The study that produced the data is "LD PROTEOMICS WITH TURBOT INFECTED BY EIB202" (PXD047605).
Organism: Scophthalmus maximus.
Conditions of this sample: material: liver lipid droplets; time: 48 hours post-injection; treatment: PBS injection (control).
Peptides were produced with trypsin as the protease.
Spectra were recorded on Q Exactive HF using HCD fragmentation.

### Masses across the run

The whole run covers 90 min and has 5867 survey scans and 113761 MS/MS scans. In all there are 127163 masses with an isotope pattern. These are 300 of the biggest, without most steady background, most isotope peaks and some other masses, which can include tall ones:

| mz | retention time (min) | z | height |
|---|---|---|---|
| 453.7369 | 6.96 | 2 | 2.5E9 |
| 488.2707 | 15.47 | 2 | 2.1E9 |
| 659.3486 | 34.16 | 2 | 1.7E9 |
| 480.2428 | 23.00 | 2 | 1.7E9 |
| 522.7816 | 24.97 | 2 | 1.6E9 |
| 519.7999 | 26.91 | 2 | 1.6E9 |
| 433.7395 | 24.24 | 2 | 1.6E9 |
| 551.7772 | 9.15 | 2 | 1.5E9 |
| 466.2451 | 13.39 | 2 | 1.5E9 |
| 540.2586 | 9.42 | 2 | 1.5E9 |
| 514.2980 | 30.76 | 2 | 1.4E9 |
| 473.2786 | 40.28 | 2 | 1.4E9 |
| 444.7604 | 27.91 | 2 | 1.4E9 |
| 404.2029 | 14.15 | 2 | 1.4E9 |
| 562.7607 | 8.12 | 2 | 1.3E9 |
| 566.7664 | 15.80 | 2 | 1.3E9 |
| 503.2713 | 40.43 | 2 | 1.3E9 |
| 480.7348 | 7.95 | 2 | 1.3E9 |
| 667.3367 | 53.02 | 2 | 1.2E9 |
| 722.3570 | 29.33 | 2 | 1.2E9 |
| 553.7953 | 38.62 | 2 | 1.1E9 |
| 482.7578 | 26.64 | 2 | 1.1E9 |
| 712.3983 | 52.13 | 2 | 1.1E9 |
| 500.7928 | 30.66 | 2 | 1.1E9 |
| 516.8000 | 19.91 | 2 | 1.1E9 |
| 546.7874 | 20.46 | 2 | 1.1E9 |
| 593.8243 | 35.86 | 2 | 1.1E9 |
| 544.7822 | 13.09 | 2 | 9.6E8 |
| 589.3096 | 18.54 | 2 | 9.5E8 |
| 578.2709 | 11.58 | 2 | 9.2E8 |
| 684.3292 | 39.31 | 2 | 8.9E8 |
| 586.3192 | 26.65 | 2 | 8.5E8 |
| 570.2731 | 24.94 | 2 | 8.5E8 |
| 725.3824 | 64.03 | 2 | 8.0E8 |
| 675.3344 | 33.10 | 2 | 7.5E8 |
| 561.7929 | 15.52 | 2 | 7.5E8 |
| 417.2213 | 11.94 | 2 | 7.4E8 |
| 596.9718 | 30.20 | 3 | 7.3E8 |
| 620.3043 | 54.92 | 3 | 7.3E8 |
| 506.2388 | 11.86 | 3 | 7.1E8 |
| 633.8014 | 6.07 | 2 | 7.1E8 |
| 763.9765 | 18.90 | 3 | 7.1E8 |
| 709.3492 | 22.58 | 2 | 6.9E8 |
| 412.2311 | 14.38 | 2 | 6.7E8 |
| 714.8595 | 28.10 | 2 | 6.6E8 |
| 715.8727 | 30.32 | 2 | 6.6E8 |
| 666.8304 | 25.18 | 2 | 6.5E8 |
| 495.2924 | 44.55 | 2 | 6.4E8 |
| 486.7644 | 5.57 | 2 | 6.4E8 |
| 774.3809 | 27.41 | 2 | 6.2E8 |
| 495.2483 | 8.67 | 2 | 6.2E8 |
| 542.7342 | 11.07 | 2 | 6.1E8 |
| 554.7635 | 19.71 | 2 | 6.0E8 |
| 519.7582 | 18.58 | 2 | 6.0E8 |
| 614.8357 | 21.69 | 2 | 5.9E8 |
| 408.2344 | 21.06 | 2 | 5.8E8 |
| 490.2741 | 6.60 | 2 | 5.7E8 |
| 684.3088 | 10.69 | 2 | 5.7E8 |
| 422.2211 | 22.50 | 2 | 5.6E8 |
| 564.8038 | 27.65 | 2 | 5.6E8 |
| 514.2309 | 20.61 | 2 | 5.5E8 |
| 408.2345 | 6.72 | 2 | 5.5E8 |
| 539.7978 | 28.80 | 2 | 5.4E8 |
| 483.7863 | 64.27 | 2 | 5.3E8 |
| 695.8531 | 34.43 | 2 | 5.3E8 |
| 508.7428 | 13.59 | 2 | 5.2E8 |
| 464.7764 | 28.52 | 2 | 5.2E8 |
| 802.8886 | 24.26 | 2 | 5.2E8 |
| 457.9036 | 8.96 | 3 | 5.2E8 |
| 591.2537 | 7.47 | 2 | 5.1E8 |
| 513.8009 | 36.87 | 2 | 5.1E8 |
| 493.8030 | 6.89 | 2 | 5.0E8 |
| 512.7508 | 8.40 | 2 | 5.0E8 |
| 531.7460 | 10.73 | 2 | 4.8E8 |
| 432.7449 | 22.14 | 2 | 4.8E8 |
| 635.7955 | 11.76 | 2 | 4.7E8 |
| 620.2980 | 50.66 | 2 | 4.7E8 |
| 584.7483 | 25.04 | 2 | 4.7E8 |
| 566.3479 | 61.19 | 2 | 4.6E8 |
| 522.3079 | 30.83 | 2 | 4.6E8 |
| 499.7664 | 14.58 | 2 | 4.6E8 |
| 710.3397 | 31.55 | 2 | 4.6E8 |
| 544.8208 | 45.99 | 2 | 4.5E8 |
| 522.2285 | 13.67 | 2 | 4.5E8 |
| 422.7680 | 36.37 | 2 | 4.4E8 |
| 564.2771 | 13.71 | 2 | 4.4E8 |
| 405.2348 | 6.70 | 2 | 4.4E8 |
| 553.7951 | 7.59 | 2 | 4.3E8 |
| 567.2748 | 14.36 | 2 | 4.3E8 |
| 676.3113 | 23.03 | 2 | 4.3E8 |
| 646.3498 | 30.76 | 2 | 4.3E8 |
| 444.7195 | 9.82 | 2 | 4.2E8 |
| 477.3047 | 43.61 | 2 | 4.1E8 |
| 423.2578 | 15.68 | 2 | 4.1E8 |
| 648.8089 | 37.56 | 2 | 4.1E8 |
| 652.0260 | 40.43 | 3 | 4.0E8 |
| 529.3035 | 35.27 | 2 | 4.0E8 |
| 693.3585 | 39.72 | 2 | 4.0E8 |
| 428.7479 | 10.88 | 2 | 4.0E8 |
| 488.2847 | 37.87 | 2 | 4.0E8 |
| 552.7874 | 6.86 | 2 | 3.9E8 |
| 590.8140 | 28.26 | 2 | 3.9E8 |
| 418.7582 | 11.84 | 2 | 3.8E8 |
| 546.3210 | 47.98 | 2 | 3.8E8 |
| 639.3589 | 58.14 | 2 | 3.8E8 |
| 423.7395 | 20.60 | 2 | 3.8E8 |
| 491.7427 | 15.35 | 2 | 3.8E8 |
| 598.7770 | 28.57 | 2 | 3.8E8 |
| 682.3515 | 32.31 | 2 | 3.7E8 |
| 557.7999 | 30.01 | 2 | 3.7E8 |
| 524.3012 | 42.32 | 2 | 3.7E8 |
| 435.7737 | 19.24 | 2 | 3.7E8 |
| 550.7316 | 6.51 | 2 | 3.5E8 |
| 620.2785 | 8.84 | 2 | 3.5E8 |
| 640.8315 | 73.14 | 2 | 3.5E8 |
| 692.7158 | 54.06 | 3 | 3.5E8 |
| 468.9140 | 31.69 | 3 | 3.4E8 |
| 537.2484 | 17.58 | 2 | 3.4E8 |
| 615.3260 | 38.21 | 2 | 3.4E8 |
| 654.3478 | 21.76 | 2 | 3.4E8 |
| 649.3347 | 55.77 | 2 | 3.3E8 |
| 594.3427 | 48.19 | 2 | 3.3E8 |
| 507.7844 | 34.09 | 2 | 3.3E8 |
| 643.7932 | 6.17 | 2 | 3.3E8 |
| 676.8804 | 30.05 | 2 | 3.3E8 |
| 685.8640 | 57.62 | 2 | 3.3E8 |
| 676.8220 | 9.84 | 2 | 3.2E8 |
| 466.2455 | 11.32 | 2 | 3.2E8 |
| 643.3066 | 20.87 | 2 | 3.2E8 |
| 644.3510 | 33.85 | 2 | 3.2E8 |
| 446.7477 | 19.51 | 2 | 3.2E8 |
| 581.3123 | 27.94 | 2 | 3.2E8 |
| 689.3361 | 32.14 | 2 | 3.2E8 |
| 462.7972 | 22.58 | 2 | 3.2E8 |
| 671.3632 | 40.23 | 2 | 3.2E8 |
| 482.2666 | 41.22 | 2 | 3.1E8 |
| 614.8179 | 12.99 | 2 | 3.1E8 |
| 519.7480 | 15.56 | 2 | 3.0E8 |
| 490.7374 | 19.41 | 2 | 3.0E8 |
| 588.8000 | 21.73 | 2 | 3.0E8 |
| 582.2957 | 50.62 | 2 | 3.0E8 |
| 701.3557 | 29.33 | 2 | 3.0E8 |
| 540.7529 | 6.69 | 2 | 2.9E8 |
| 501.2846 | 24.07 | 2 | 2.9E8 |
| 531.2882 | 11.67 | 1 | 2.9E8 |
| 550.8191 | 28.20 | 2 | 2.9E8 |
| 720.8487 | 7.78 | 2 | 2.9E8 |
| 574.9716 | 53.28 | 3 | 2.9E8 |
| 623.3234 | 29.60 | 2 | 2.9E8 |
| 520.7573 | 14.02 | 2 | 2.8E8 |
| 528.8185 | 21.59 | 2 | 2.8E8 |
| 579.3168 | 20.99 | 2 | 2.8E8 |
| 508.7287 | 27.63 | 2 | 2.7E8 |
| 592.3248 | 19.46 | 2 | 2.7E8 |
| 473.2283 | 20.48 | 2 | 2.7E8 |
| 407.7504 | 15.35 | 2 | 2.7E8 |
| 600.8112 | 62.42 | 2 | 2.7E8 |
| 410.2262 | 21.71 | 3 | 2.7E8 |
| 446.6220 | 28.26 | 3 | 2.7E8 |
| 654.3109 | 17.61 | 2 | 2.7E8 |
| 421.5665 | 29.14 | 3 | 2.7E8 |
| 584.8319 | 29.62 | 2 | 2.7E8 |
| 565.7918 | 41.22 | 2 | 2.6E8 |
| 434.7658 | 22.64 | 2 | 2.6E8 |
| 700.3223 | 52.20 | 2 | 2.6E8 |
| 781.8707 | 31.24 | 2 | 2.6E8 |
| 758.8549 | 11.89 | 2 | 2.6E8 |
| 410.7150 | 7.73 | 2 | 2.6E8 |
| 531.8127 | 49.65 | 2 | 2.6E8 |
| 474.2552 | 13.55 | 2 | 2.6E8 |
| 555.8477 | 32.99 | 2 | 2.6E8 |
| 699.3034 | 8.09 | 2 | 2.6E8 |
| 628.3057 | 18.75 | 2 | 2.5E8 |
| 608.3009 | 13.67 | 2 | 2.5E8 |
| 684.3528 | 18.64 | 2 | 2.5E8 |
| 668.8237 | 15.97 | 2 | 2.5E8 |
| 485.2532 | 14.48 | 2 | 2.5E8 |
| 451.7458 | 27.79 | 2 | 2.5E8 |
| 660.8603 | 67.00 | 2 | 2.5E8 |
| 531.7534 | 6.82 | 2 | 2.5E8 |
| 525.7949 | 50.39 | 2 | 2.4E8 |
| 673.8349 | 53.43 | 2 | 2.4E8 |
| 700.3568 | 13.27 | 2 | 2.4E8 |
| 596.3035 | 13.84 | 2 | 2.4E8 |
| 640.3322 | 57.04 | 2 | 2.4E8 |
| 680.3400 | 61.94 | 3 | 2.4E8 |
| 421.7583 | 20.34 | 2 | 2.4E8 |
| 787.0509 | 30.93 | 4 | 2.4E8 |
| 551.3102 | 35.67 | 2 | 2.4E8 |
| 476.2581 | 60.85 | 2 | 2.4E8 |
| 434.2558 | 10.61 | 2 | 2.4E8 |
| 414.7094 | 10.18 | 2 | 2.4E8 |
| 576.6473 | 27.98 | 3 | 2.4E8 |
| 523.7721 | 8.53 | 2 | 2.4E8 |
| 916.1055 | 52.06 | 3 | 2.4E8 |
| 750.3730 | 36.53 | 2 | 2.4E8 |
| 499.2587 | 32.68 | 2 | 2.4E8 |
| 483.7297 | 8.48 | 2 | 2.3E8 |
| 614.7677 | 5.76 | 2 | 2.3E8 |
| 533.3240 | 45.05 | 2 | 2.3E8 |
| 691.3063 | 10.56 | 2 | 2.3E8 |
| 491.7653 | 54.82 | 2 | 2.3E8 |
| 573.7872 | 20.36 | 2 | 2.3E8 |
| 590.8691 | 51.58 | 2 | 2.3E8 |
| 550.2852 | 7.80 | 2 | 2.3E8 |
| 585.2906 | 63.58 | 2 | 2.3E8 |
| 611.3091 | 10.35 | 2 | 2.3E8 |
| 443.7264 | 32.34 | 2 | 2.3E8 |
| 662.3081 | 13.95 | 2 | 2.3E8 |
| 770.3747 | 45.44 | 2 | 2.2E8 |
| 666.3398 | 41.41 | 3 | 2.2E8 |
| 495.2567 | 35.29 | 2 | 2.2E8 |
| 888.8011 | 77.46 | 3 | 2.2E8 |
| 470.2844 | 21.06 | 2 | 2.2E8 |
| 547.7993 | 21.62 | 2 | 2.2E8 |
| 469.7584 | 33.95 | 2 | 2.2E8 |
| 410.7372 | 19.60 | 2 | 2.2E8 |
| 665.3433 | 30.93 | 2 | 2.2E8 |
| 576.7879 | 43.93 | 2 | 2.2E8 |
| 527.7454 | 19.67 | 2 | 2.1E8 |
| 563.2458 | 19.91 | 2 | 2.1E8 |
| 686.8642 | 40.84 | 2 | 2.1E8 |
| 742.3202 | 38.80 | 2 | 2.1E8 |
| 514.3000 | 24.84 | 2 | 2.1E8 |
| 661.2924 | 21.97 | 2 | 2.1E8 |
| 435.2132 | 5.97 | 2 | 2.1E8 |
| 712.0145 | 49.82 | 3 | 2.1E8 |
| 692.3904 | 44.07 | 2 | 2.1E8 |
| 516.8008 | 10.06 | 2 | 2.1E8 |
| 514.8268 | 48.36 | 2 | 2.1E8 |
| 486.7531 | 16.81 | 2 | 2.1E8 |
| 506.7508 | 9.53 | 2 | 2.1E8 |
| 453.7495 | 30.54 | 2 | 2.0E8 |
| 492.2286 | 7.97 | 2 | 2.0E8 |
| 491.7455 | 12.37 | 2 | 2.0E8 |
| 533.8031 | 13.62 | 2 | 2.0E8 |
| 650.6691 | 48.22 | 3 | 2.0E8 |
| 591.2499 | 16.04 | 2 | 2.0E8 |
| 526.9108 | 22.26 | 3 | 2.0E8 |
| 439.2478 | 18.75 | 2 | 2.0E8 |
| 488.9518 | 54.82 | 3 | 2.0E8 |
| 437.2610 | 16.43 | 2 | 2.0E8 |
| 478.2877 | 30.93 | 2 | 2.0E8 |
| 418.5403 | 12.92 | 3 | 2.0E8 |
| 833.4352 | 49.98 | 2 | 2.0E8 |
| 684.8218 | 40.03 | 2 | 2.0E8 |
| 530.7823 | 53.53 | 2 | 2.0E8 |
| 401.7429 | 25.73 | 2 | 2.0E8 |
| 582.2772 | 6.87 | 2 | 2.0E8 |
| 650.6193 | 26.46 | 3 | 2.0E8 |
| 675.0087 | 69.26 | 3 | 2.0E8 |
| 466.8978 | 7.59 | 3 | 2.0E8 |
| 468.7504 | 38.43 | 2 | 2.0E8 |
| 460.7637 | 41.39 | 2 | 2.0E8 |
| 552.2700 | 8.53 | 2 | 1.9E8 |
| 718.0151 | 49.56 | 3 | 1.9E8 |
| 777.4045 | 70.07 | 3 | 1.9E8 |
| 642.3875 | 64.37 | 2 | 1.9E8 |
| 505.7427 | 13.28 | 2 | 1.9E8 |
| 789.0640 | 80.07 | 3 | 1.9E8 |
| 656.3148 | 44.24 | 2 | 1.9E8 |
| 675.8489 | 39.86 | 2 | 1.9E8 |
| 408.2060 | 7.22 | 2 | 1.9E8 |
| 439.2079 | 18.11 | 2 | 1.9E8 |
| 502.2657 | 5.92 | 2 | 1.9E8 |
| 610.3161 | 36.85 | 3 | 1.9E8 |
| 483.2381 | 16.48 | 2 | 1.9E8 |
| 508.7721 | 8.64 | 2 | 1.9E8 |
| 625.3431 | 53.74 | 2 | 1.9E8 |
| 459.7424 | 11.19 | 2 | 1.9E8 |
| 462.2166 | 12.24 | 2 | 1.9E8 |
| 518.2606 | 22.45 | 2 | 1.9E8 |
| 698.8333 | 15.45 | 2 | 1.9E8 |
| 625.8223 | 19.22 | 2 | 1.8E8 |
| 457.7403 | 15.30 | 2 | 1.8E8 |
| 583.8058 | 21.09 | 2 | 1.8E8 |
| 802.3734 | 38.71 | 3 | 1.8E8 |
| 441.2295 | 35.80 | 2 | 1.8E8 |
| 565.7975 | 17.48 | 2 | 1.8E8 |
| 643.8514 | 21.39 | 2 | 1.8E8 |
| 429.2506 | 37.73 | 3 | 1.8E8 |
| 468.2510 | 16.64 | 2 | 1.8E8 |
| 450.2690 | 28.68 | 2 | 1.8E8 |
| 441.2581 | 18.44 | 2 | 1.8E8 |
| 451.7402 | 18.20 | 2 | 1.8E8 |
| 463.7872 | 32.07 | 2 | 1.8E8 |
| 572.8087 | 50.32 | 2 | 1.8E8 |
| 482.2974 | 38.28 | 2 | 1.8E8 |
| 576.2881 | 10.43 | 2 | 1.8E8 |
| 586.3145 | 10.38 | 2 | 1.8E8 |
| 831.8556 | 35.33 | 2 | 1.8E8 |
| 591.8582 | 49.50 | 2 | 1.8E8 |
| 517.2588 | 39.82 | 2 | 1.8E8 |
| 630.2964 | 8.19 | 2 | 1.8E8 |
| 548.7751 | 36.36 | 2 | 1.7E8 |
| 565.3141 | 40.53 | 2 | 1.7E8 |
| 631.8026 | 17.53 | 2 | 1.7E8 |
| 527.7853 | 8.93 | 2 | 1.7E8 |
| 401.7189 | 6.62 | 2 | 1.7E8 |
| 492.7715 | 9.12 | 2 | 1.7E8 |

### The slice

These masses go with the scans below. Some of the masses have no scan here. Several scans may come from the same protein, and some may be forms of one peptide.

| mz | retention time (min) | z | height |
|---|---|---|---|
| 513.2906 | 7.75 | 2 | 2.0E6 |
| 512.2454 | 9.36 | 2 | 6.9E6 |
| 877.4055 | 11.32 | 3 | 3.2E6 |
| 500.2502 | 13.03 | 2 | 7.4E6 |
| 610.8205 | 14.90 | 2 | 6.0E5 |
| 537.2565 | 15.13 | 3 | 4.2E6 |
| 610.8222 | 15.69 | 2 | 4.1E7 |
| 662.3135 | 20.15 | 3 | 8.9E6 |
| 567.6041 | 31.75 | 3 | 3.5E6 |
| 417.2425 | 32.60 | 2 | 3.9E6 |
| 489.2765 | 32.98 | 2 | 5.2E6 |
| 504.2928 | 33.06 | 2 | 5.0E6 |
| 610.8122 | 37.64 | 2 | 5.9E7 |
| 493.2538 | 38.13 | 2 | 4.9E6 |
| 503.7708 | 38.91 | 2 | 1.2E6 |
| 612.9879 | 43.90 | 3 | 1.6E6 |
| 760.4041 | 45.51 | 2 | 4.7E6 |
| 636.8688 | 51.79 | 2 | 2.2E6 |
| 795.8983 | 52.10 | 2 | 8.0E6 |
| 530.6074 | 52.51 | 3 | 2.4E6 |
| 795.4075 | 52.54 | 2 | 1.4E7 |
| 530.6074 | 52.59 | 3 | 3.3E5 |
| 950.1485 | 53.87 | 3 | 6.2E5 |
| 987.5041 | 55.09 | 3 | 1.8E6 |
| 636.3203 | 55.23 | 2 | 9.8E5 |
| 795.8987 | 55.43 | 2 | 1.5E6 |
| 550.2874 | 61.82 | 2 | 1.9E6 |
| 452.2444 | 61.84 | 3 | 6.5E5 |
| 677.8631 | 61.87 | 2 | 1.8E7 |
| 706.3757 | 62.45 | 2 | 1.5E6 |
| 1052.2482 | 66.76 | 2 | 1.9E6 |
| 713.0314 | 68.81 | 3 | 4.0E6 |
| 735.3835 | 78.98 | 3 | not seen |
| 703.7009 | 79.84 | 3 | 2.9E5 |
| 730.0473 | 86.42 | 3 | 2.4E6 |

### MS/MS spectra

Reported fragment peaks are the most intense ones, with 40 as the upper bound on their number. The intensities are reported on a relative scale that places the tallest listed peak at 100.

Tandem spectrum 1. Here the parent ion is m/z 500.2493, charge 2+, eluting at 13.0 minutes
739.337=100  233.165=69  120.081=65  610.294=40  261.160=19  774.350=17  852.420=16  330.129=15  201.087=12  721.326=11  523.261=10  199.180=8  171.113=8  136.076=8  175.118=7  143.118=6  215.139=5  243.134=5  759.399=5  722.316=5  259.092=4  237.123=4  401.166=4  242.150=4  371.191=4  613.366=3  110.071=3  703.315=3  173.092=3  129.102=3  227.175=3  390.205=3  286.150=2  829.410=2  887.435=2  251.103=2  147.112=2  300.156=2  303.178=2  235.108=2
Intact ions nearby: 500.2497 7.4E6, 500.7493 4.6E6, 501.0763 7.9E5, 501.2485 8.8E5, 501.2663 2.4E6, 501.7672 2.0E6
Peptide candidates:
* FLESGYQR, almost certain, 99%
Labelled peaks:
120.081	imm F
136.076	imm Y
175.118	y1
215.139	LE-CO internal
233.165	a2
243.134	LE internal
261.160	b2
286.150	y2-NH3
303.178	y2
390.205	b3
523.261	y4
610.294	y5
721.326	y6-H2O
722.316	y6-NH3
739.337	y6
852.420	y7

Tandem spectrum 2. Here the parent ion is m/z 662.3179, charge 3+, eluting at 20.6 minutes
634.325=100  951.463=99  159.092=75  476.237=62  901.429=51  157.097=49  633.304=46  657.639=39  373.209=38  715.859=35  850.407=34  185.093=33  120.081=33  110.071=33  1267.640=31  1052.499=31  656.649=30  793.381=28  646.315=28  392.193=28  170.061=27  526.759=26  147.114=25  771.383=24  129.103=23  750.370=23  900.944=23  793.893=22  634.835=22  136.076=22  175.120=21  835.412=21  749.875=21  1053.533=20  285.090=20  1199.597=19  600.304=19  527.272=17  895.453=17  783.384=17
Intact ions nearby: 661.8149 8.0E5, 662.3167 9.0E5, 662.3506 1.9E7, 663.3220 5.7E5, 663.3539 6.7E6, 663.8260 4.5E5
Peptide candidates:
* SPTNSGELFTPAHEENVR, almost certain, 99%
Labelled peaks:
110.071	imm H
120.081	imm F
157.097	a2
175.120	y1
185.093	b2
392.193	y6^2+
476.237	y8^2+
526.759	y9^2+
600.304	y10^2+
633.304	y17^3+
646.315	y5
656.649	precursor-NH3^3+
749.875	y13^2+
750.370	y13^2+ M+1
783.384	y6
793.381	y14^2+
850.407	y15^2+
900.944	y16^2+
951.463	y8
1052.499	y9
1199.597	y10

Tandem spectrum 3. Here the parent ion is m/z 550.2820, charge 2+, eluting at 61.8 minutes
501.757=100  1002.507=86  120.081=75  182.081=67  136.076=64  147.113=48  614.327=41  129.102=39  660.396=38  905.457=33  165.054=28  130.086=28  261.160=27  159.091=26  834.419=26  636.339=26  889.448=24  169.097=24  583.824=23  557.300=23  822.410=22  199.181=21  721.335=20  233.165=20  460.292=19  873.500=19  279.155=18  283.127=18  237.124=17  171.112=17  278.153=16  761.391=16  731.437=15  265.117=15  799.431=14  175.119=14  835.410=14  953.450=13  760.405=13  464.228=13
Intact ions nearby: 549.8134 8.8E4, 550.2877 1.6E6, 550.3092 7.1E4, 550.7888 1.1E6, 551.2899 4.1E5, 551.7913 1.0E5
Peptide candidates:
* PPAIQEWMK, almost certain, 99%
Labelled peaks:
129.102	y1-H2O
130.086	y1-NH3
147.113	y1
159.091	imm W
278.153	y2
464.228	y3
501.757	y8^2+
636.339	b6
721.335	y5
822.410	b7
834.419	y6
905.457	y7
953.450	b8
1002.507	y8

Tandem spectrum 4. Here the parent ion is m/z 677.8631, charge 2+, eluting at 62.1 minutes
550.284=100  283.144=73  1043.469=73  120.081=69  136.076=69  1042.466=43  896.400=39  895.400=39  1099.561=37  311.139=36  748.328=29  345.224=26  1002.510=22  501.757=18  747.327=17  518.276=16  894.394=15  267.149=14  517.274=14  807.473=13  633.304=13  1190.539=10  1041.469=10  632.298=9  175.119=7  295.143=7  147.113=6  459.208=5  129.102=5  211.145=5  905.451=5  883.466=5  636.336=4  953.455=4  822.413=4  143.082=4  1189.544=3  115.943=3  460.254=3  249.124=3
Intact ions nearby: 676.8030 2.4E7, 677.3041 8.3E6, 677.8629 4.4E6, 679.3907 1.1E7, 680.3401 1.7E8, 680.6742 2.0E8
Against scan 3, this peptide measures about 255.16 Da heavier. Recurring here: scan 3's y1, y7, y8 and y8^2+.
Peptide candidates:
* AAIPPAIQEWMK, highly likely, 90%
Labelled peaks:
129.102	y1-H2O
143.082	b2
147.113	y1
501.757	y8^2+
550.284	y9^2+
636.336	PPAIQE internal
905.451	y7
1002.510	y8
1099.561	y9

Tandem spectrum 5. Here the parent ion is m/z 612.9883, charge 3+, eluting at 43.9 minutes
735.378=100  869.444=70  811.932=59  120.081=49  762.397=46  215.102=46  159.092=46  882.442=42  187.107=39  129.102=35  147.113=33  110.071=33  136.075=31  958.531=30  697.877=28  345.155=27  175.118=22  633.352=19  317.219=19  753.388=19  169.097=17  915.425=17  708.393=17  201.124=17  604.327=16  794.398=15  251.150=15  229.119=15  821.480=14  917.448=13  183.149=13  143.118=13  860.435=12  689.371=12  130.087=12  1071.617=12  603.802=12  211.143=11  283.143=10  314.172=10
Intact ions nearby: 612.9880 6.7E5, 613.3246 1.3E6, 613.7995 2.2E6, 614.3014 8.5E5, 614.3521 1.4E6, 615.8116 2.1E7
Peptide candidates:
* VDVEEGHIHIYLDGLK, almost certain, 99%
Labelled peaks:
110.071	imm H
129.102	y1-H2O
130.087	y1-NH3
136.075	imm Y
147.113	y1
187.107	a2
201.124	VE-CO internal
215.102	b2
229.119	VE internal
251.150	HI internal
314.172	b3
317.219	y3
633.352	y11^2+
697.877	y12^2+
708.393	y6
753.388	y13-H2O^2+
762.397	y13^2+
811.932	y14^2+
821.480	y7
860.435	y15-H2O^2+
869.444	y15^2+
958.531	y8
1071.617	y9

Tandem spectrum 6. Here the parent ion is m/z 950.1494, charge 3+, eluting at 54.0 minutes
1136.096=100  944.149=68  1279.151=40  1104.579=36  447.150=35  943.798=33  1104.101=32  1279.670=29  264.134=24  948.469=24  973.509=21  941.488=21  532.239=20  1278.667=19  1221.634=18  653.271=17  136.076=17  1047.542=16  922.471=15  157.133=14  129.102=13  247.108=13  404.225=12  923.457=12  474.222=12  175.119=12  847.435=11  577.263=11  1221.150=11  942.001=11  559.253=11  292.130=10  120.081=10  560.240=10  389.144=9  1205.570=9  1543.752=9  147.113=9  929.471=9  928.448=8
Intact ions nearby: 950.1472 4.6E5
Peptide candidates:
* QYN(deam)GIPLDGRPM(ox)SIQLVTSQIDTQR at M+1, highly likely, 90%
Labelled peaks:
136.076	imm Y
175.119	y1
264.134	a2
292.130	b2
389.144	b3-H2O
404.225	y3
447.150	b4-NH3
559.253	b5-H2O
560.240	b5-NH3
577.263	b5
847.435	y7
941.488	b17-H2O^2+
943.798	precursor-H2O^3+
944.149	precursor-NH3^3+
948.469	y8
973.509	y17^2+
1047.542	y9
1104.101	y20-CH4SO^2+
1136.096	y20^2+
1221.150	y22^2+
1278.667	y23^2+

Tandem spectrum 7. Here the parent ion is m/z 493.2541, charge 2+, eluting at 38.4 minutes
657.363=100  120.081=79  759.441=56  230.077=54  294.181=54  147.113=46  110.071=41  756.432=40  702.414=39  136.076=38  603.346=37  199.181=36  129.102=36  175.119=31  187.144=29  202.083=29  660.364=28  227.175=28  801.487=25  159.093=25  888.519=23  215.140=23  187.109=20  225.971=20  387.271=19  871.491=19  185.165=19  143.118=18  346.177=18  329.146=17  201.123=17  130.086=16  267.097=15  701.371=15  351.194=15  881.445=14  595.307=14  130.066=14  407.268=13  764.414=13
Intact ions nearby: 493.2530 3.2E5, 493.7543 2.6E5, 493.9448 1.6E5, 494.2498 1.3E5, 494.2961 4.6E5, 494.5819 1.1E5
Peptide candidates:
* NDVYSIFK, almost certain, 99%
Labelled peaks:
120.081	imm F
129.102	y1-H2O
130.086	y1-NH3
136.076	imm Y
147.113	y1
201.123	SI internal
202.083	a2
230.077	b2
294.181	y2
329.146	b3
407.268	y3
657.363	y5
756.432	y6

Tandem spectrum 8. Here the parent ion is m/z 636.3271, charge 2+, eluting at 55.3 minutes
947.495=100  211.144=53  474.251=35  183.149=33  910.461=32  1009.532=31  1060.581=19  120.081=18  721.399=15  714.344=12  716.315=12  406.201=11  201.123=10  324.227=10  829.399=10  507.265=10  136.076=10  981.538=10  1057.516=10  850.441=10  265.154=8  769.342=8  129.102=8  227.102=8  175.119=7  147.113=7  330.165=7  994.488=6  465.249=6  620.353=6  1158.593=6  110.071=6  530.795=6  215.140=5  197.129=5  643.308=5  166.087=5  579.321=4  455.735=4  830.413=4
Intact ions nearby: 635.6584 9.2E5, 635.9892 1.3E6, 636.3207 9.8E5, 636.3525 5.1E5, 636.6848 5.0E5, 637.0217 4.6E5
Peptide candidates:
* LTDILFC(cam)YAR, highly likely, 90%
Labelled peaks:
120.081	imm F
136.076	imm Y
175.119	y1
197.129	b2-H2O
215.140	b2
330.165	b3
716.315	y5
829.399	y6
1057.516	y8
Probable co-eluting peptide: LPLPETIGGFAR/2 at m/z 635.86, with b2 211.144, b3 324.227, y5 507.265, y6 620.353, y7 721.399, y8 850.441, y9 947.495, y10 1060.581

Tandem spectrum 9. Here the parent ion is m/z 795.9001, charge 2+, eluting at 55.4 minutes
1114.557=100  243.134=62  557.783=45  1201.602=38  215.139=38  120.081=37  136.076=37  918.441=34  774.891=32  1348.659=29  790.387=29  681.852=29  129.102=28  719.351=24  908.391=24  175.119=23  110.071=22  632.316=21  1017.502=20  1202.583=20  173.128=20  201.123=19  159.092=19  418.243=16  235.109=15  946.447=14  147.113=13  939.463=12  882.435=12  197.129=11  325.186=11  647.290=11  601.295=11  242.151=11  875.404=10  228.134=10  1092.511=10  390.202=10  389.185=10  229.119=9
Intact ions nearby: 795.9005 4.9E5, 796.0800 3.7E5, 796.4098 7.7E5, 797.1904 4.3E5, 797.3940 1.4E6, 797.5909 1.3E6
Peptide candidates:
* IEFSPVQAWN(deam)SGVR, almost certain, 98%
Labelled peaks:
120.081	imm F
159.092	imm W
175.119	y1
197.129	PV internal
215.139	a2
228.134	VQ internal
235.109	FS internal
243.134	b2
325.186	PVQ internal
390.202	b3
418.243	y4
557.783	y10^2+
601.295	y11^2+
719.351	y6
790.387	y7
918.441	y8
1017.502	y9
1114.557	y10
1201.602	y11
1348.659	y12

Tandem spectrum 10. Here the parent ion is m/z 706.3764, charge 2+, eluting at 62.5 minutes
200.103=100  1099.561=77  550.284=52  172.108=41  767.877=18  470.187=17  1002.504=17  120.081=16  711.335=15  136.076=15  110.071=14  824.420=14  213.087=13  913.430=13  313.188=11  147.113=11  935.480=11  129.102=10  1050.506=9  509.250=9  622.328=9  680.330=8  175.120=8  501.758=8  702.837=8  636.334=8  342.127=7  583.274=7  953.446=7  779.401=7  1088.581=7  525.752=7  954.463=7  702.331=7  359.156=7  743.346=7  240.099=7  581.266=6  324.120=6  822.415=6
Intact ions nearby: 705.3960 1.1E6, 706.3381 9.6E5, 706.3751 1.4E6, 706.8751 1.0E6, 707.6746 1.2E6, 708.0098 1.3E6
Peptide candidates:
* (cam)-AAIPPAIQEWMK, less likely, 35%
Labelled peaks:
129.102	y1-H2O
147.113	y1
172.108	a2
200.103	b2
313.188	b3
501.758	y8^2+
550.284	y9^2+
636.334	PPAIQE internal
1002.504	y8
1099.561	y9

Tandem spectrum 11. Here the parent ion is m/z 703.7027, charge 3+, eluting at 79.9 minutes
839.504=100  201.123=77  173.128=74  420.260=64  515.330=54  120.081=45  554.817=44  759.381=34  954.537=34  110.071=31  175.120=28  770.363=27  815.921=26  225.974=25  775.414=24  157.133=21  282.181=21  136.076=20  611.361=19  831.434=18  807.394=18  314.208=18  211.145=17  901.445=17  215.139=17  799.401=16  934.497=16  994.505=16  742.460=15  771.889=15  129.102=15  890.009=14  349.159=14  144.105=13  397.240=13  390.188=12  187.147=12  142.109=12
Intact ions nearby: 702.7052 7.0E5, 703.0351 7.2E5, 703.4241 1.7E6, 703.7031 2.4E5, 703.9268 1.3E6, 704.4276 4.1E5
Peptide candidates: no confident match

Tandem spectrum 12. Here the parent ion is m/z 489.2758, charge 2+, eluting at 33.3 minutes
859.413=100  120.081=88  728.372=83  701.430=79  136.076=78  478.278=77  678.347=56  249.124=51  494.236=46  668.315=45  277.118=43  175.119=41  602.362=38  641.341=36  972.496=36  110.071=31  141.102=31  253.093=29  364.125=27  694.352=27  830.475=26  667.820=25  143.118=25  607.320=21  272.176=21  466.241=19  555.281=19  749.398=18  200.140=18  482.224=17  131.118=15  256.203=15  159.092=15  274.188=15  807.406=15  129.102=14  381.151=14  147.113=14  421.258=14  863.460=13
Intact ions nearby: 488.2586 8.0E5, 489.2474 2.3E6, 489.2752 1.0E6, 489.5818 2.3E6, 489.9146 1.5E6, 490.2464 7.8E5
Peptide candidates:
* FEVNTLVR, almost certain, 99%
Labelled peaks:
120.081	imm F
175.119	y1
249.124	a2
274.188	y2
277.118	b2
602.362	y5
701.430	y6
830.475	y7
Probable co-eluting peptide: IQDHIMSYGFVR/3 at m/z 489.25, with y3 421.258, y4 478.278, b4 494.236, b5 607.320, y5 641.341, y6 728.372, y7 859.413, y8 972.496

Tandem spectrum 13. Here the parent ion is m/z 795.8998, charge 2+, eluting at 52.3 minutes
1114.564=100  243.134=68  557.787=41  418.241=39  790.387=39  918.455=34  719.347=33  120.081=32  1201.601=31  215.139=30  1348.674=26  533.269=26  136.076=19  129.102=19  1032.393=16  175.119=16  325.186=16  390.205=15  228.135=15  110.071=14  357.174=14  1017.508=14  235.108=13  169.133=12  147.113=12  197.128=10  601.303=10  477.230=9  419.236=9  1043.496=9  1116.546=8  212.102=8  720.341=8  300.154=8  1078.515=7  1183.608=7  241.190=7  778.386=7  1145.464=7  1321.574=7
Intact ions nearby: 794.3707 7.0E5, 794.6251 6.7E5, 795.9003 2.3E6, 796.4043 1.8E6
The same precursor as scan 9, but 3 min earlier. Shared peaks include that scan's y7, y8, y9, y10, y10^2+, y11, y11^2+ and y12.
Peptide candidates:
* IEFSPVQAWN(deam)SGVR, almost certain, 99%
Labelled peaks:
120.081	imm F
169.133	PV-CO internal
175.119	y1
197.128	PV internal
215.139	a2
228.135	VQ internal
235.108	FS internal
243.134	b2
325.186	PVQ internal
390.205	b3
418.241	y4
477.230	b4
533.269	y5
557.787	y10^2+
601.303	y11^2+
719.347	y6
790.387	y7
918.455	y8
1017.508	y9
1114.564	y10
1201.601	y11
1348.674	y12

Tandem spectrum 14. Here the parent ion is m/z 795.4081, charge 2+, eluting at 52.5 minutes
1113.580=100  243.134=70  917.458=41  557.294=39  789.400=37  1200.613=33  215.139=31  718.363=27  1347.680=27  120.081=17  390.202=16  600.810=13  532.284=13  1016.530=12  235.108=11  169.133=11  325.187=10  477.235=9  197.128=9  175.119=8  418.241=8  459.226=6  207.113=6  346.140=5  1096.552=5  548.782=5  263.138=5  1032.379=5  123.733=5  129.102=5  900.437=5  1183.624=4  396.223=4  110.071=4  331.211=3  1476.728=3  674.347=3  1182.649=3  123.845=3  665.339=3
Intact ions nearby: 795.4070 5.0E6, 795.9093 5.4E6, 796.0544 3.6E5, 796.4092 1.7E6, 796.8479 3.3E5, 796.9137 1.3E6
Compared with scan 13, this peptide measures about 0.98 Da lighter. The peaks in common include scan 13's b2, b3, b4, y1 and y4. Shifted by that mass: that scan's y5 to 532.284, y6 to 718.363, y7 to 789.400, y8 to 917.458, y9 to 1016.530.
Peptide candidates:
* IEFSPVQAWNSGVR, almost certain, 99%
Labelled peaks:
120.081	imm F
169.133	PV-CO internal
175.119	y1
197.128	PV internal
207.113	FS-CO internal
215.139	a2
235.108	FS internal
243.134	b2
325.187	PVQ internal
331.211	y3
390.202	b3
396.223	PVQA internal
418.241	y4
477.235	b4
532.284	y5
548.782	y10-NH3^2+
557.294	y10^2+
600.810	y11^2+
665.339	y12-H2O^2+
674.347	y12^2+
718.363	y6
789.400	y7
900.437	y8-NH3
917.458	y8
1016.530	y9
1096.552	y10-NH3
1113.580	y10
1200.613	y11
1347.680	y12
1476.728	y13

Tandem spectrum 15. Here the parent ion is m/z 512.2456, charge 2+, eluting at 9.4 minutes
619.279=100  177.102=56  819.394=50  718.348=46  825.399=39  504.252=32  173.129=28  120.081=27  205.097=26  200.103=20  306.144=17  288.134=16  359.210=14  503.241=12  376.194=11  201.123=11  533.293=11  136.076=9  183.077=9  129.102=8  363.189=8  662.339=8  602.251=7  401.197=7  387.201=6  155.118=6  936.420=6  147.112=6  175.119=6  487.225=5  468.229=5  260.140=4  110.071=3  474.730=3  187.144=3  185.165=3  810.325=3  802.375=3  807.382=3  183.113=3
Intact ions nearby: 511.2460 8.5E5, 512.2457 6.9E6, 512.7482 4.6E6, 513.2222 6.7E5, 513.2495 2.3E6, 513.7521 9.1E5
Peptide candidates:
* GFTVDQSNR, almost certain, 99%
Labelled peaks:
120.081	imm F
173.129	TV-CO internal
175.119	y1
177.102	a2
183.113	TV-H2O internal
201.123	TV internal
205.097	b2
288.134	b3-H2O
306.144	b3
376.194	y3
387.201	b4-H2O
401.197	y7-H2O^2+
474.730	y8-H2O^2+
487.225	y4-NH3
503.241	precursor-H2O^2+
504.252	y4
602.251	y5-NH3
619.279	y5
718.348	y6
802.375	y7-NH3
819.394	y7
Probable co-eluting peptide: AQYEGITDK/2 at m/z 512.75, with y1 147.112, b2 200.103, y3 363.189, y5 533.293, y6 662.339, y7 825.399

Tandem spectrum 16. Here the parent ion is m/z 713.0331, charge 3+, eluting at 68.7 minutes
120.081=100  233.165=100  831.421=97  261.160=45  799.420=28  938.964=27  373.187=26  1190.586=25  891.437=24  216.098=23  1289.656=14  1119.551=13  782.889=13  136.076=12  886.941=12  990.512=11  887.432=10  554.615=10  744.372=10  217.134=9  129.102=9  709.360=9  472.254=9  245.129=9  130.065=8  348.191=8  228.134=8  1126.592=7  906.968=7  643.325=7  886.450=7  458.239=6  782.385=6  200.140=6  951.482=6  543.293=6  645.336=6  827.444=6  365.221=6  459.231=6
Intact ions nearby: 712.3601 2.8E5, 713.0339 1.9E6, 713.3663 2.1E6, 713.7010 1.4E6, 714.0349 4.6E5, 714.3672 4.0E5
Peptide candidates: no confident match

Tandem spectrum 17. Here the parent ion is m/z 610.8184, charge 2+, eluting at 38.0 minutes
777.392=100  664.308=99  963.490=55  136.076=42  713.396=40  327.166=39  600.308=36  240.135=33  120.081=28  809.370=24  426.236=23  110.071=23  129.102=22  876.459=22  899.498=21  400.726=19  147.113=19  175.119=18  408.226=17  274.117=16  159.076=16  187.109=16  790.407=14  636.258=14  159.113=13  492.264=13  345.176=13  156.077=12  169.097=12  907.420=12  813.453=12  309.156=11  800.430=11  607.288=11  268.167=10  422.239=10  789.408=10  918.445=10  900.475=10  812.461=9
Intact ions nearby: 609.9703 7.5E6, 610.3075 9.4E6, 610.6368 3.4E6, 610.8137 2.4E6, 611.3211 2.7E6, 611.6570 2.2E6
Peptide candidates:
* ASVSVLGDLM(ox)GR, almost certain, 99%
Labelled peaks:
159.076	b2
159.113	SV-CO internal
169.097	SV-H2O internal
175.119	y1
187.109	SV internal
240.135	b3-H2O
327.166	b4-H2O
345.176	b4
426.236	b5-H2O
492.264	y4
600.308	y6-CH4SO
607.288	y5
664.308	y6
713.396	y7-CH4SO
777.392	y7
812.461	y8-CH4SO
876.459	y8
899.498	y9-CH4SO
963.490	y9

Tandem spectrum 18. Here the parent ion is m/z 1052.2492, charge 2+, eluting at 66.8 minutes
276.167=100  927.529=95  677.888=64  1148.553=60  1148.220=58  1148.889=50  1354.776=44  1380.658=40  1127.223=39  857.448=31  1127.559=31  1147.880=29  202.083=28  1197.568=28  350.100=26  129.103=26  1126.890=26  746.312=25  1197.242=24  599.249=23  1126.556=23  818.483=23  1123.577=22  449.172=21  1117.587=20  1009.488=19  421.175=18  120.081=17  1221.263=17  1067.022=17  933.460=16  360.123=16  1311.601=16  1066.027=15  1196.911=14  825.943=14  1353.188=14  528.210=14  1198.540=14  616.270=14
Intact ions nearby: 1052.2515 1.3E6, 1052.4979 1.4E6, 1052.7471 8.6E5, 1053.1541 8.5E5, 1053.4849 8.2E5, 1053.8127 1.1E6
Peptide candidates: unknown

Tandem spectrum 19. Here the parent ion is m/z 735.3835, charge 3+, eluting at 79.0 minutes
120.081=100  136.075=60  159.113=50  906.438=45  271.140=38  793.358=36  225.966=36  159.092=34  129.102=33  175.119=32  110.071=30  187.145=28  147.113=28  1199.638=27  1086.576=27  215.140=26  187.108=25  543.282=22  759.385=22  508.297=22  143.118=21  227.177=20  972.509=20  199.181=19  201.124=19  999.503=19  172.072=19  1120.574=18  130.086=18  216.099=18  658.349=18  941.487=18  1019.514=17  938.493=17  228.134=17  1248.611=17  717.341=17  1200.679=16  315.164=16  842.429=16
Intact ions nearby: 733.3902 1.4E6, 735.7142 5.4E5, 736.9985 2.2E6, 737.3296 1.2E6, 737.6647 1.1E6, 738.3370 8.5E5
Peptide candidates:
* SVQDLTNVVQTLLQQM(ox)QDK, highly likely, 90%
Labelled peaks:
129.102	y1-H2O
130.086	y1-NH3
147.113	y1
159.113	a2
187.108	b2
315.164	b3
543.282	b5
793.358	y6
906.438	y7
938.493	b9-H2O
1019.514	y8
1120.574	y9
1248.611	y10

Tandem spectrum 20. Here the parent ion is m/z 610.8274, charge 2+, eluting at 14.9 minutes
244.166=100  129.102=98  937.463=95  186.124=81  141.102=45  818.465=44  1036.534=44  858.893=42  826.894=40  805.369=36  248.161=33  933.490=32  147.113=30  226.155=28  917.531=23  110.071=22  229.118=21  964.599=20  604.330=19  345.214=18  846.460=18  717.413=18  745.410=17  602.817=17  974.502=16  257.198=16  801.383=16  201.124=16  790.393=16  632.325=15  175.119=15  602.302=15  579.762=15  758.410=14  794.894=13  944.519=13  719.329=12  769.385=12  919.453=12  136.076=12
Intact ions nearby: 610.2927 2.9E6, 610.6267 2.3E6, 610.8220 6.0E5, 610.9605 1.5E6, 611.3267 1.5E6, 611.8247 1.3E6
Peptide candidates:
* SSISTLSEAPTK, highly likely, 90%
Labelled peaks:
129.102	y1-H2O
147.113	y1
248.161	y2
345.214	y3
632.325	y6
745.410	y7
846.460	y8
933.490	y9
Probable co-eluting peptide: GTM(ox)VTITSATPK/2 at m/z 611.82, with y2 244.166, y6 604.330, y7 717.413, y8 818.465, y9 917.531

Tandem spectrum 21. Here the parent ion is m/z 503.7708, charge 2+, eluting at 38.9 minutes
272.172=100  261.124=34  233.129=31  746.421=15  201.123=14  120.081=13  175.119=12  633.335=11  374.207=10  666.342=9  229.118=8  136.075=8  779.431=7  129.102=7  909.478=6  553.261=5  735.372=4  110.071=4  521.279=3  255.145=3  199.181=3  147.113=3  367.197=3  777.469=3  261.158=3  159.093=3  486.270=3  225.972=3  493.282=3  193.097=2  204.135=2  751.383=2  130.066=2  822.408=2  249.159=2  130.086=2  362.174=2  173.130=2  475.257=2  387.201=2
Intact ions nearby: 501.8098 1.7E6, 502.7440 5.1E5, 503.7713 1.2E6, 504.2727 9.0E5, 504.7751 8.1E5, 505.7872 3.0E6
Peptide candidates:
* PYIFVDPR, almost certain, 99%
Labelled peaks:
120.081	imm F
136.075	imm Y
175.119	y1
233.129	a2
255.145	y2-NH3
261.124	b2
261.158	IF internal
272.172	y2
362.174	FVD internal
374.207	b3
387.201	y3
475.257	IFVD internal
486.270	y4
493.282	a4
521.279	b4
633.335	y5
735.372	b6
746.421	y6
909.478	y7

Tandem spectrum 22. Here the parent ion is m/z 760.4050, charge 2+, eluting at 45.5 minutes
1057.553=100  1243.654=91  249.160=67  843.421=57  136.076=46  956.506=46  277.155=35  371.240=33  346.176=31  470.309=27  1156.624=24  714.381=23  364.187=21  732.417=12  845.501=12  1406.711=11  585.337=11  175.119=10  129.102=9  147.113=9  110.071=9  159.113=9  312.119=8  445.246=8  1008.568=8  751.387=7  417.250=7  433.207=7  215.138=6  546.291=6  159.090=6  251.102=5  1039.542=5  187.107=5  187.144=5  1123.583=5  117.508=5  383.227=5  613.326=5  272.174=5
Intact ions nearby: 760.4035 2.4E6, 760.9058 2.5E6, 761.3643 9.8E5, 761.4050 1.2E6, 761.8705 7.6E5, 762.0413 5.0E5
Peptide candidates:
* IYSVTLEEDVPVR, almost certain, 99%
Labelled peaks:
136.076	imm Y
159.113	SV-CO internal
175.119	y1
187.107	SV internal
187.144	TL-CO internal
215.138	TL internal
249.160	a2
251.102	YS internal
277.155	b2
346.176	b3-H2O
364.187	b3
371.240	y3
445.246	b4-H2O
470.309	y4
546.291	b5-H2O
585.337	y5
613.326	y11-H2O^2+
714.381	y6
843.421	y7
956.506	y8
1039.542	y9-H2O
1057.553	y9
1156.624	y10
1243.654	y11
1406.711	y12

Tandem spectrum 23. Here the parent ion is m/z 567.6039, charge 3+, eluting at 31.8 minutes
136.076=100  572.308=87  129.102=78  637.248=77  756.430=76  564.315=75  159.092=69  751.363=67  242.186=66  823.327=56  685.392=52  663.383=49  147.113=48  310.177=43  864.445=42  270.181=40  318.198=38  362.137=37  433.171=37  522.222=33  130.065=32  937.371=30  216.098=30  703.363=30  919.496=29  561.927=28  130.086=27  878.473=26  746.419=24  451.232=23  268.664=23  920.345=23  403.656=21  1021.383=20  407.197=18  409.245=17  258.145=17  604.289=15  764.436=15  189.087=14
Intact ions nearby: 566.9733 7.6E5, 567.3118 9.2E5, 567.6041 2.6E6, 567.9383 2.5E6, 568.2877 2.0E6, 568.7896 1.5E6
Peptide candidates: unidentified
Several fragments fit a peptide of similar m/z: ESYAIYVYK/2 at m/z 568.29, with y1 147.113, y2 310.177, y3 409.245, y4 572.308, y5 685.392, y6 756.430, y7 919.496

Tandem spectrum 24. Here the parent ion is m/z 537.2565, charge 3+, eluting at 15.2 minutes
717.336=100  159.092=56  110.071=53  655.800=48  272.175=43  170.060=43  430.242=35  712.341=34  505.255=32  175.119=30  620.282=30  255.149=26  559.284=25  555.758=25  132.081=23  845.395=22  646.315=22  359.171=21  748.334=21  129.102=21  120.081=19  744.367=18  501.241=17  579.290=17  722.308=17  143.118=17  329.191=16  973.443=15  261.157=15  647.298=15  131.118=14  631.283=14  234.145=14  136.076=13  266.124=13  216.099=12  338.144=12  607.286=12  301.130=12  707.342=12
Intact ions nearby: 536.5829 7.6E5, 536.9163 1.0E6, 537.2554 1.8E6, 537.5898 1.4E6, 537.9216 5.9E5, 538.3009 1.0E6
Peptide candidates:
* WLAEHQQPDGC(cam)IR, almost certain, 99%
Labelled peaks:
110.071	imm H
159.092	imm W
175.119	y1
266.124	HQ internal
272.175	a2
338.144	AEH internal
359.171	y6^2+
505.255	y4
555.758	y9^2+
620.282	y5
655.800	y11^2+
712.341	y12^2+
717.336	y6
748.334	b6-NH3
845.395	y7
973.443	y8

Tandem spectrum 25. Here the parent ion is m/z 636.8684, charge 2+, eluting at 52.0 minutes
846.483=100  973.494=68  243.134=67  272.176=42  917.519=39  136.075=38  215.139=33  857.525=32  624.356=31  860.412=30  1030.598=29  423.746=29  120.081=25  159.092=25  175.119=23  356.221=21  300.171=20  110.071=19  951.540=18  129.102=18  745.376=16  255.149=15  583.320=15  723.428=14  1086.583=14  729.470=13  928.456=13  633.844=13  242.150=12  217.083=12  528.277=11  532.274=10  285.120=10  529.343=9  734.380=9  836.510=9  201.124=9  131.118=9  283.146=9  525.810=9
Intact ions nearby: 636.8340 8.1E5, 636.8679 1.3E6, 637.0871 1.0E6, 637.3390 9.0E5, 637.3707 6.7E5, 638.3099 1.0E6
Peptide candidates:
* LEIAPQIYGIR, highly likely, 90%
Labelled peaks:
136.075	imm Y
175.119	y1
215.139	a2
243.134	b2
356.221	b3
423.746	y7^2+
846.483	y7
917.519	y8
1030.598	y9
Probable co-eluting peptide: LQVEHTVTEEITDVDLVHAQLR/4 at m/z 637.09, with b2 242.150, y5 624.356, y6 723.428, y7 836.510, y8 951.540

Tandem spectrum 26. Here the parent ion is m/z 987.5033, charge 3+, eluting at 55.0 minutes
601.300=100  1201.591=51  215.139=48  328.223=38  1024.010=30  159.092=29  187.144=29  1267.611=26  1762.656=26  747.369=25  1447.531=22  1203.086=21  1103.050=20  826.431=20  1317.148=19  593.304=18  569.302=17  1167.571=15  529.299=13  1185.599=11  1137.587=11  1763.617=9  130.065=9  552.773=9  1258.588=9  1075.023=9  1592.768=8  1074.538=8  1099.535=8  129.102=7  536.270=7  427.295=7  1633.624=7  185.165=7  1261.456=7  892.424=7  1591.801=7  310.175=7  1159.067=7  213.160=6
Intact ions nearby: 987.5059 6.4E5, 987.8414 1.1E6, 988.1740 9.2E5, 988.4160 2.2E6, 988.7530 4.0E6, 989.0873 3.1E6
Peptide candidates:
* TLLVEAEGTPQMVGHNALLC(cam)PAEGPVEK, highly likely, 90%
Labelled peaks:
129.102	y1-H2O
185.165	LV-CO internal
187.144	a2
213.160	LV internal
215.139	b2
328.223	b3
427.295	b4
529.299	y5
826.431	y8
1024.010	y19^2+
1074.538	y20^2+
1099.535	y10
1103.050	y21^2+
1159.067	y22-NH3^2+
1167.571	y22^2+
1203.086	y23^2+
1258.588	y24-H2O^2+
1267.611	y24^2+
1317.148	y25^2+
1591.801	y15
Probable co-eluting peptide: KPEDWDEDMDGEWEPPM(ox)IPNPEYK/3 at m/z 988.42, with y2 310.175, y4 536.270, y6 747.369, y10 1201.591, b12 1447.531, b13 1633.624, b14 1762.656

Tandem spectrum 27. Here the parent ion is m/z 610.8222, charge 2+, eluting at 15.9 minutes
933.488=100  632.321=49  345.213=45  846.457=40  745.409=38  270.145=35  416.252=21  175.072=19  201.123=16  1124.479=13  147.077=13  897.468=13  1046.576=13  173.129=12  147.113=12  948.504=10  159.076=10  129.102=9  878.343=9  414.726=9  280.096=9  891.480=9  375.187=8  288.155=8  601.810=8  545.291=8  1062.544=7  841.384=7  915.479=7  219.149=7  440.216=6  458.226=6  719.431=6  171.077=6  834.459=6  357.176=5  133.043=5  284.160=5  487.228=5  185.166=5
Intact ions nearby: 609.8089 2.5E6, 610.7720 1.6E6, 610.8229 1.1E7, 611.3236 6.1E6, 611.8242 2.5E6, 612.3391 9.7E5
The same precursor as scan 20. Shared peaks include scan 20's y1, y3, y6, y7, y8 and y9.
Peptide candidates:
* SSISTLSEAPTK, almost certain, 99%
Labelled peaks:
129.102	y1-H2O
147.077	a2
147.113	y1
173.129	SI-CO internal
175.072	b2
201.123	SI internal
270.145	b3-H2O
288.155	b3
345.213	y3
357.176	b4-H2O
375.187	b4
414.726	y8-H2O^2+
416.252	y4
458.226	b5-H2O
545.291	y5
632.321	y6
745.409	y7
846.457	y8
915.479	y9-H2O
933.488	y9
1046.576	y10
Probable co-eluting peptide: TGGGGGDSTLASLK/2 at m/z 610.81, with b2 159.076, y7 719.431, y8 834.459, y9 891.480, y10 948.504, y12 1062.544

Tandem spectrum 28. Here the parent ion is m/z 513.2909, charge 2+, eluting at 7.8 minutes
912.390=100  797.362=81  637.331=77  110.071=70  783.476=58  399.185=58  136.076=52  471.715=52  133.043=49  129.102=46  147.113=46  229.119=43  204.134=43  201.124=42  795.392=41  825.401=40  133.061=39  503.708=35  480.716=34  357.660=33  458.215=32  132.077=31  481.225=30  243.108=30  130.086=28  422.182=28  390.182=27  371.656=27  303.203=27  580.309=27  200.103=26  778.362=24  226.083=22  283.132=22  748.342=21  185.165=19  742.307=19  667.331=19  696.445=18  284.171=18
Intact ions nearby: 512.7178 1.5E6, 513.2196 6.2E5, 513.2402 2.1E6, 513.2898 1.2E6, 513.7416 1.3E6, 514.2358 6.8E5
Peptide candidates:
* NQSSLVLHK, almost certain, 98%
Labelled peaks:
110.071	imm H
129.102	y1-H2O
130.086	y1-NH3
147.113	y1
226.083	b2-NH3
243.108	b2
284.171	y2
696.445	y6
783.476	y7

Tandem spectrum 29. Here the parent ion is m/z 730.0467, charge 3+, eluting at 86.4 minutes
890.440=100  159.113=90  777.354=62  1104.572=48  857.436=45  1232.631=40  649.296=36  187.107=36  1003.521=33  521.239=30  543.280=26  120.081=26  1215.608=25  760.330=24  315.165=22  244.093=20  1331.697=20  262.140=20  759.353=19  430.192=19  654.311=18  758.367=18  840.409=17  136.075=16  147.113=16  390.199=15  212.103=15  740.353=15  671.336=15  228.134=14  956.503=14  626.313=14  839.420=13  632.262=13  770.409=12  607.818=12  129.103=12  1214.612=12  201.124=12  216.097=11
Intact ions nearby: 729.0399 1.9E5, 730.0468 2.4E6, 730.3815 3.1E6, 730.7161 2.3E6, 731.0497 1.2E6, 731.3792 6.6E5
Against scan 19, this peptide measures about 16.01 Da lighter. Shared peaks include that scan's b2, b3, b5 and y1. Shifted by that mass: that scan's y6 to 777.354, y7 to 890.440, y8 to 1003.521, y9 to 1104.572.
Peptide candidates:
* SVQDLTNVVQTLLQQMQDK, almost certain, 99%
Labelled peaks:
129.103	y1-H2O
147.113	y1
159.113	a2
187.107	b2
216.097	TN internal
228.134	VQ internal
244.093	QD internal
262.140	y2
315.165	b3
390.199	y3
430.192	b4
521.239	y4
543.280	b5
607.818	y10-H2O^2+
626.313	b6-H2O
649.296	y5
740.353	b7-H2O
758.367	b7
760.330	y6-NH3
777.354	y6
839.420	b8-H2O
840.409	b8-NH3
857.436	b8
890.440	y7
956.503	b9
1003.521	y8
1104.572	y9
1214.612	y10-H2O
1215.608	y10-NH3
1232.631	y10
1331.697	y11

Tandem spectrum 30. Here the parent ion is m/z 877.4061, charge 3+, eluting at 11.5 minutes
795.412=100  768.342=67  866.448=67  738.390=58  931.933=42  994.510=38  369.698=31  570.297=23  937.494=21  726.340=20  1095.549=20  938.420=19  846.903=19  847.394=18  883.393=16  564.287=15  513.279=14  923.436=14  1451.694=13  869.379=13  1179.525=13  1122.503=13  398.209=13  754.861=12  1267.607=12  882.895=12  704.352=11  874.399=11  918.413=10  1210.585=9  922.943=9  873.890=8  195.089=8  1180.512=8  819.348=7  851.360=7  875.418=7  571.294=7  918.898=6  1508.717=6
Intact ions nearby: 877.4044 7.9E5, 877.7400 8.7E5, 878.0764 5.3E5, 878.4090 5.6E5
Peptide candidates: unknown

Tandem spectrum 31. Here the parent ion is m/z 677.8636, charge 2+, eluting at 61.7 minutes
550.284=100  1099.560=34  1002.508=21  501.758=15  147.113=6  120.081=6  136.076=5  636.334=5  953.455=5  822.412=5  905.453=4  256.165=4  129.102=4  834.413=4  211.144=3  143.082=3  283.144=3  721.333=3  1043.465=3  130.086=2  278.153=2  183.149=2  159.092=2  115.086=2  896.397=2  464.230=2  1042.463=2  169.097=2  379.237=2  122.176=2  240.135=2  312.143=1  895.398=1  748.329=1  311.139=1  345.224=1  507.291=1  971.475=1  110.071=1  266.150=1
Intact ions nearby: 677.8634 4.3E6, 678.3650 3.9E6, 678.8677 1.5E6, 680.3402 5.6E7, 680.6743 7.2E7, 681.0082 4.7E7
The same precursor as scan 4 and at about the same time. Recurring here: scan 4's b2, y1, y7, y8, y8^2+, y9 and y9^2+.
Peptide candidates:
* AAIPPAIQEWMK, almost certain, 99%
Labelled peaks:
115.086	a2
129.102	y1-H2O
130.086	y1-NH3
143.082	b2
147.113	y1
159.092	imm W
169.097	PA internal
183.149	IP-CO internal
211.144	IP internal
256.165	b3
266.150	PPA internal
278.153	y2
379.237	AIPP internal
464.230	y3
501.758	y8^2+
507.291	PPAIQ internal
550.284	y9^2+
636.334	PPAIQE internal
721.333	y5
834.413	y6
905.453	y7
1002.508	y8
1099.560	y9

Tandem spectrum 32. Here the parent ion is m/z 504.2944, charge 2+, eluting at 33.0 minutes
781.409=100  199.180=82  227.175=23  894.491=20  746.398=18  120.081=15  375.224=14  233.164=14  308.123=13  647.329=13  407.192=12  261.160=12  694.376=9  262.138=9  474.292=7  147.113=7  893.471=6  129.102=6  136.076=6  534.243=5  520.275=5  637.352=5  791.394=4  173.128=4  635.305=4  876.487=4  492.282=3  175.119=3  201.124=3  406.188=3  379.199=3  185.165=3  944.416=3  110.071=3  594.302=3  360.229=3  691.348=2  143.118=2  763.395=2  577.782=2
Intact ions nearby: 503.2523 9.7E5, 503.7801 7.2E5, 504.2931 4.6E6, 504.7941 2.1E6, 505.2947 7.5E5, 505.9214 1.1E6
Peptide candidates:
* LLSGYVLDK, almost certain, 99%
Labelled peaks:
129.102	y1-H2O
136.076	imm Y
147.113	y1
173.128	LS-CO internal
199.180	a2
201.124	LS internal
227.175	b2
262.138	y2
308.123	SGY internal
375.224	y3
407.192	SGYV internal
474.292	y4
637.352	y5
694.376	y6
763.395	y7-H2O
781.409	y7
876.487	y8-H2O
894.491	y8

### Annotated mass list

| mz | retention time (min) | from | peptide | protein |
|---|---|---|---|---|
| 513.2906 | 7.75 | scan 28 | NQSSLVLHK | small monomeric GTPase (A0A6A4S297) |
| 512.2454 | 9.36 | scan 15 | GFTVDQSNR | Alpha-2-macroglobulin-like (A0A8D3B198) |
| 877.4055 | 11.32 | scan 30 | unlabelled | - |
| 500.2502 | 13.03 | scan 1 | FLESGYQR | Alpha-2-macroglobulin-like (A0A8D3B198) |
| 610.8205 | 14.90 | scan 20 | SSISTLSEAPTK | micos13 |
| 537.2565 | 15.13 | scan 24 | WLAEHQQPDGC(cam)IR | Alpha-2-macroglobulin-like (A0A8D3B198) |
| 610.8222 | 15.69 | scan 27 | SSISTLSEAPTK | micos13 |
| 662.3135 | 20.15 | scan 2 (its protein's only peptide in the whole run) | SPTNSGELFTPAHEENVR | THO complex subunit 4 (A0A2U9CW35) (rests on one peptide) |
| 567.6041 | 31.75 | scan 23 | unlabelled | - |
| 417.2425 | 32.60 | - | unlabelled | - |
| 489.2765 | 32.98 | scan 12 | FEVNTLVR | ptp4a2b |
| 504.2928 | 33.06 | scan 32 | LLSGYVLDK | Alpha-2-macroglobulin-like (A0A8D3B198) |
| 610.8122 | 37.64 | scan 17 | ASVSVLGDLM(ox)GR | Alpha-2-macroglobulin-like (A0A8D3B198) |
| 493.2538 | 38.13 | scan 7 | NDVYSIFK | Alpha-2-macroglobulin-like (A0A8D3B198) |
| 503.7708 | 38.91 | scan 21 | PYIFVDPR | Alpha-2-macroglobulin-like (A0A8D3B198) |
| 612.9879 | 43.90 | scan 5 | VDVEEGHIHIYLDGLK | Alpha-2-macroglobulin-like (A0A8D3B198) |
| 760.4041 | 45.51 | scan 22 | IYSVTLEEDVPVR | Alpha-2-macroglobulin-like (A0A8D3B198) |
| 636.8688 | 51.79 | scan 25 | LEIAPQIYGIR | TBC1D5 |
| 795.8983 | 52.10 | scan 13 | IEFSPVQAWN(deam)SGVR | micos13 |
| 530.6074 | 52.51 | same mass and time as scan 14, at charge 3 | IEFSPVQAWNSGVR | micos13 |
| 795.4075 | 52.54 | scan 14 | IEFSPVQAWNSGVR | micos13 |
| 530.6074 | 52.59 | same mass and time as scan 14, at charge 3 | IEFSPVQAWNSGVR | micos13 |
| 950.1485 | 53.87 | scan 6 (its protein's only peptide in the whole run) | QYN(deam)GIPLDGRPM(ox)SIQLVTSQIDTQR at M+1 | THO complex subunit 4 (A0A2U9CW35) (rests on one peptide) |
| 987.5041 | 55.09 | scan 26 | TLLVEAEGTPQMVGHNALLC(cam)PAEGPVEK | Alpha-2-macroglobulin-like (A0A8D3B198) |
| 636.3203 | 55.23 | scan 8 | LTDILFC(cam)YAR | TBC1D5 |
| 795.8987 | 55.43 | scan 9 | IEFSPVQAWN(deam)SGVR | micos13 |
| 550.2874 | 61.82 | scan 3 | PPAIQEWMK | micos13 |
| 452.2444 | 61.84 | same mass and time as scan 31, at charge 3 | AAIPPAIQEWMK | micos13 |
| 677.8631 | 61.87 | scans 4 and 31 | AAIPPAIQEWMK | micos13 |
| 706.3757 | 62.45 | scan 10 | (cam)-AAIPPAIQEWMK (only a guess) | micos13, if the peptide is right |
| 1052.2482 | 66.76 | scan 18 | unlabelled | - |
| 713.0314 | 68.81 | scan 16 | unlabelled | - |
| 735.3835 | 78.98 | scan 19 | SVQDLTNVVQTLLQQM(ox)QDK | hsbp1b |
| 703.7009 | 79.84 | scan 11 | unlabelled | - |
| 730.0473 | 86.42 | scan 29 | SVQDLTNVVQTLLQQMQDK | hsbp1b |

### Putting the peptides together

- Scans 1, 5, 7, 15, 17, 21, 22, 24, 26 and 32: 10 peptides of Alpha-2-macroglobulin-like (LOC118299546, A0A8D3B198). These scans cover residues 665-672, 904-931, 948-959, 1009-1016, 1054-1061, 1069-1081, 1274-1282, 1367-1375, 1390-1405 and 1411-1423 of its 1479 residues.
- Scans 2 and 6: 2 peptides of THO complex subunit 4 (SMAX5B_021048, A0A2U9CW35). These scans cover residues 13-30 and 278-302 of its 374 residues.
- Scans 3, 4, 9, 13, 14, 20, 27 and 31: 4 peptides of MICOS complex subunit MIC13 (micos13, A0A2U9C4U3). These scans cover residues 46-57 and 71-96 of its 113 residues. Scan 10 may belong here too.
- Scans 8 and 25: 2 peptides of TBC1 domain family member 5 (TBC1D5, A0A8D3AUL2). These scans cover residues 183-192 and 320-330 of its 878 residues.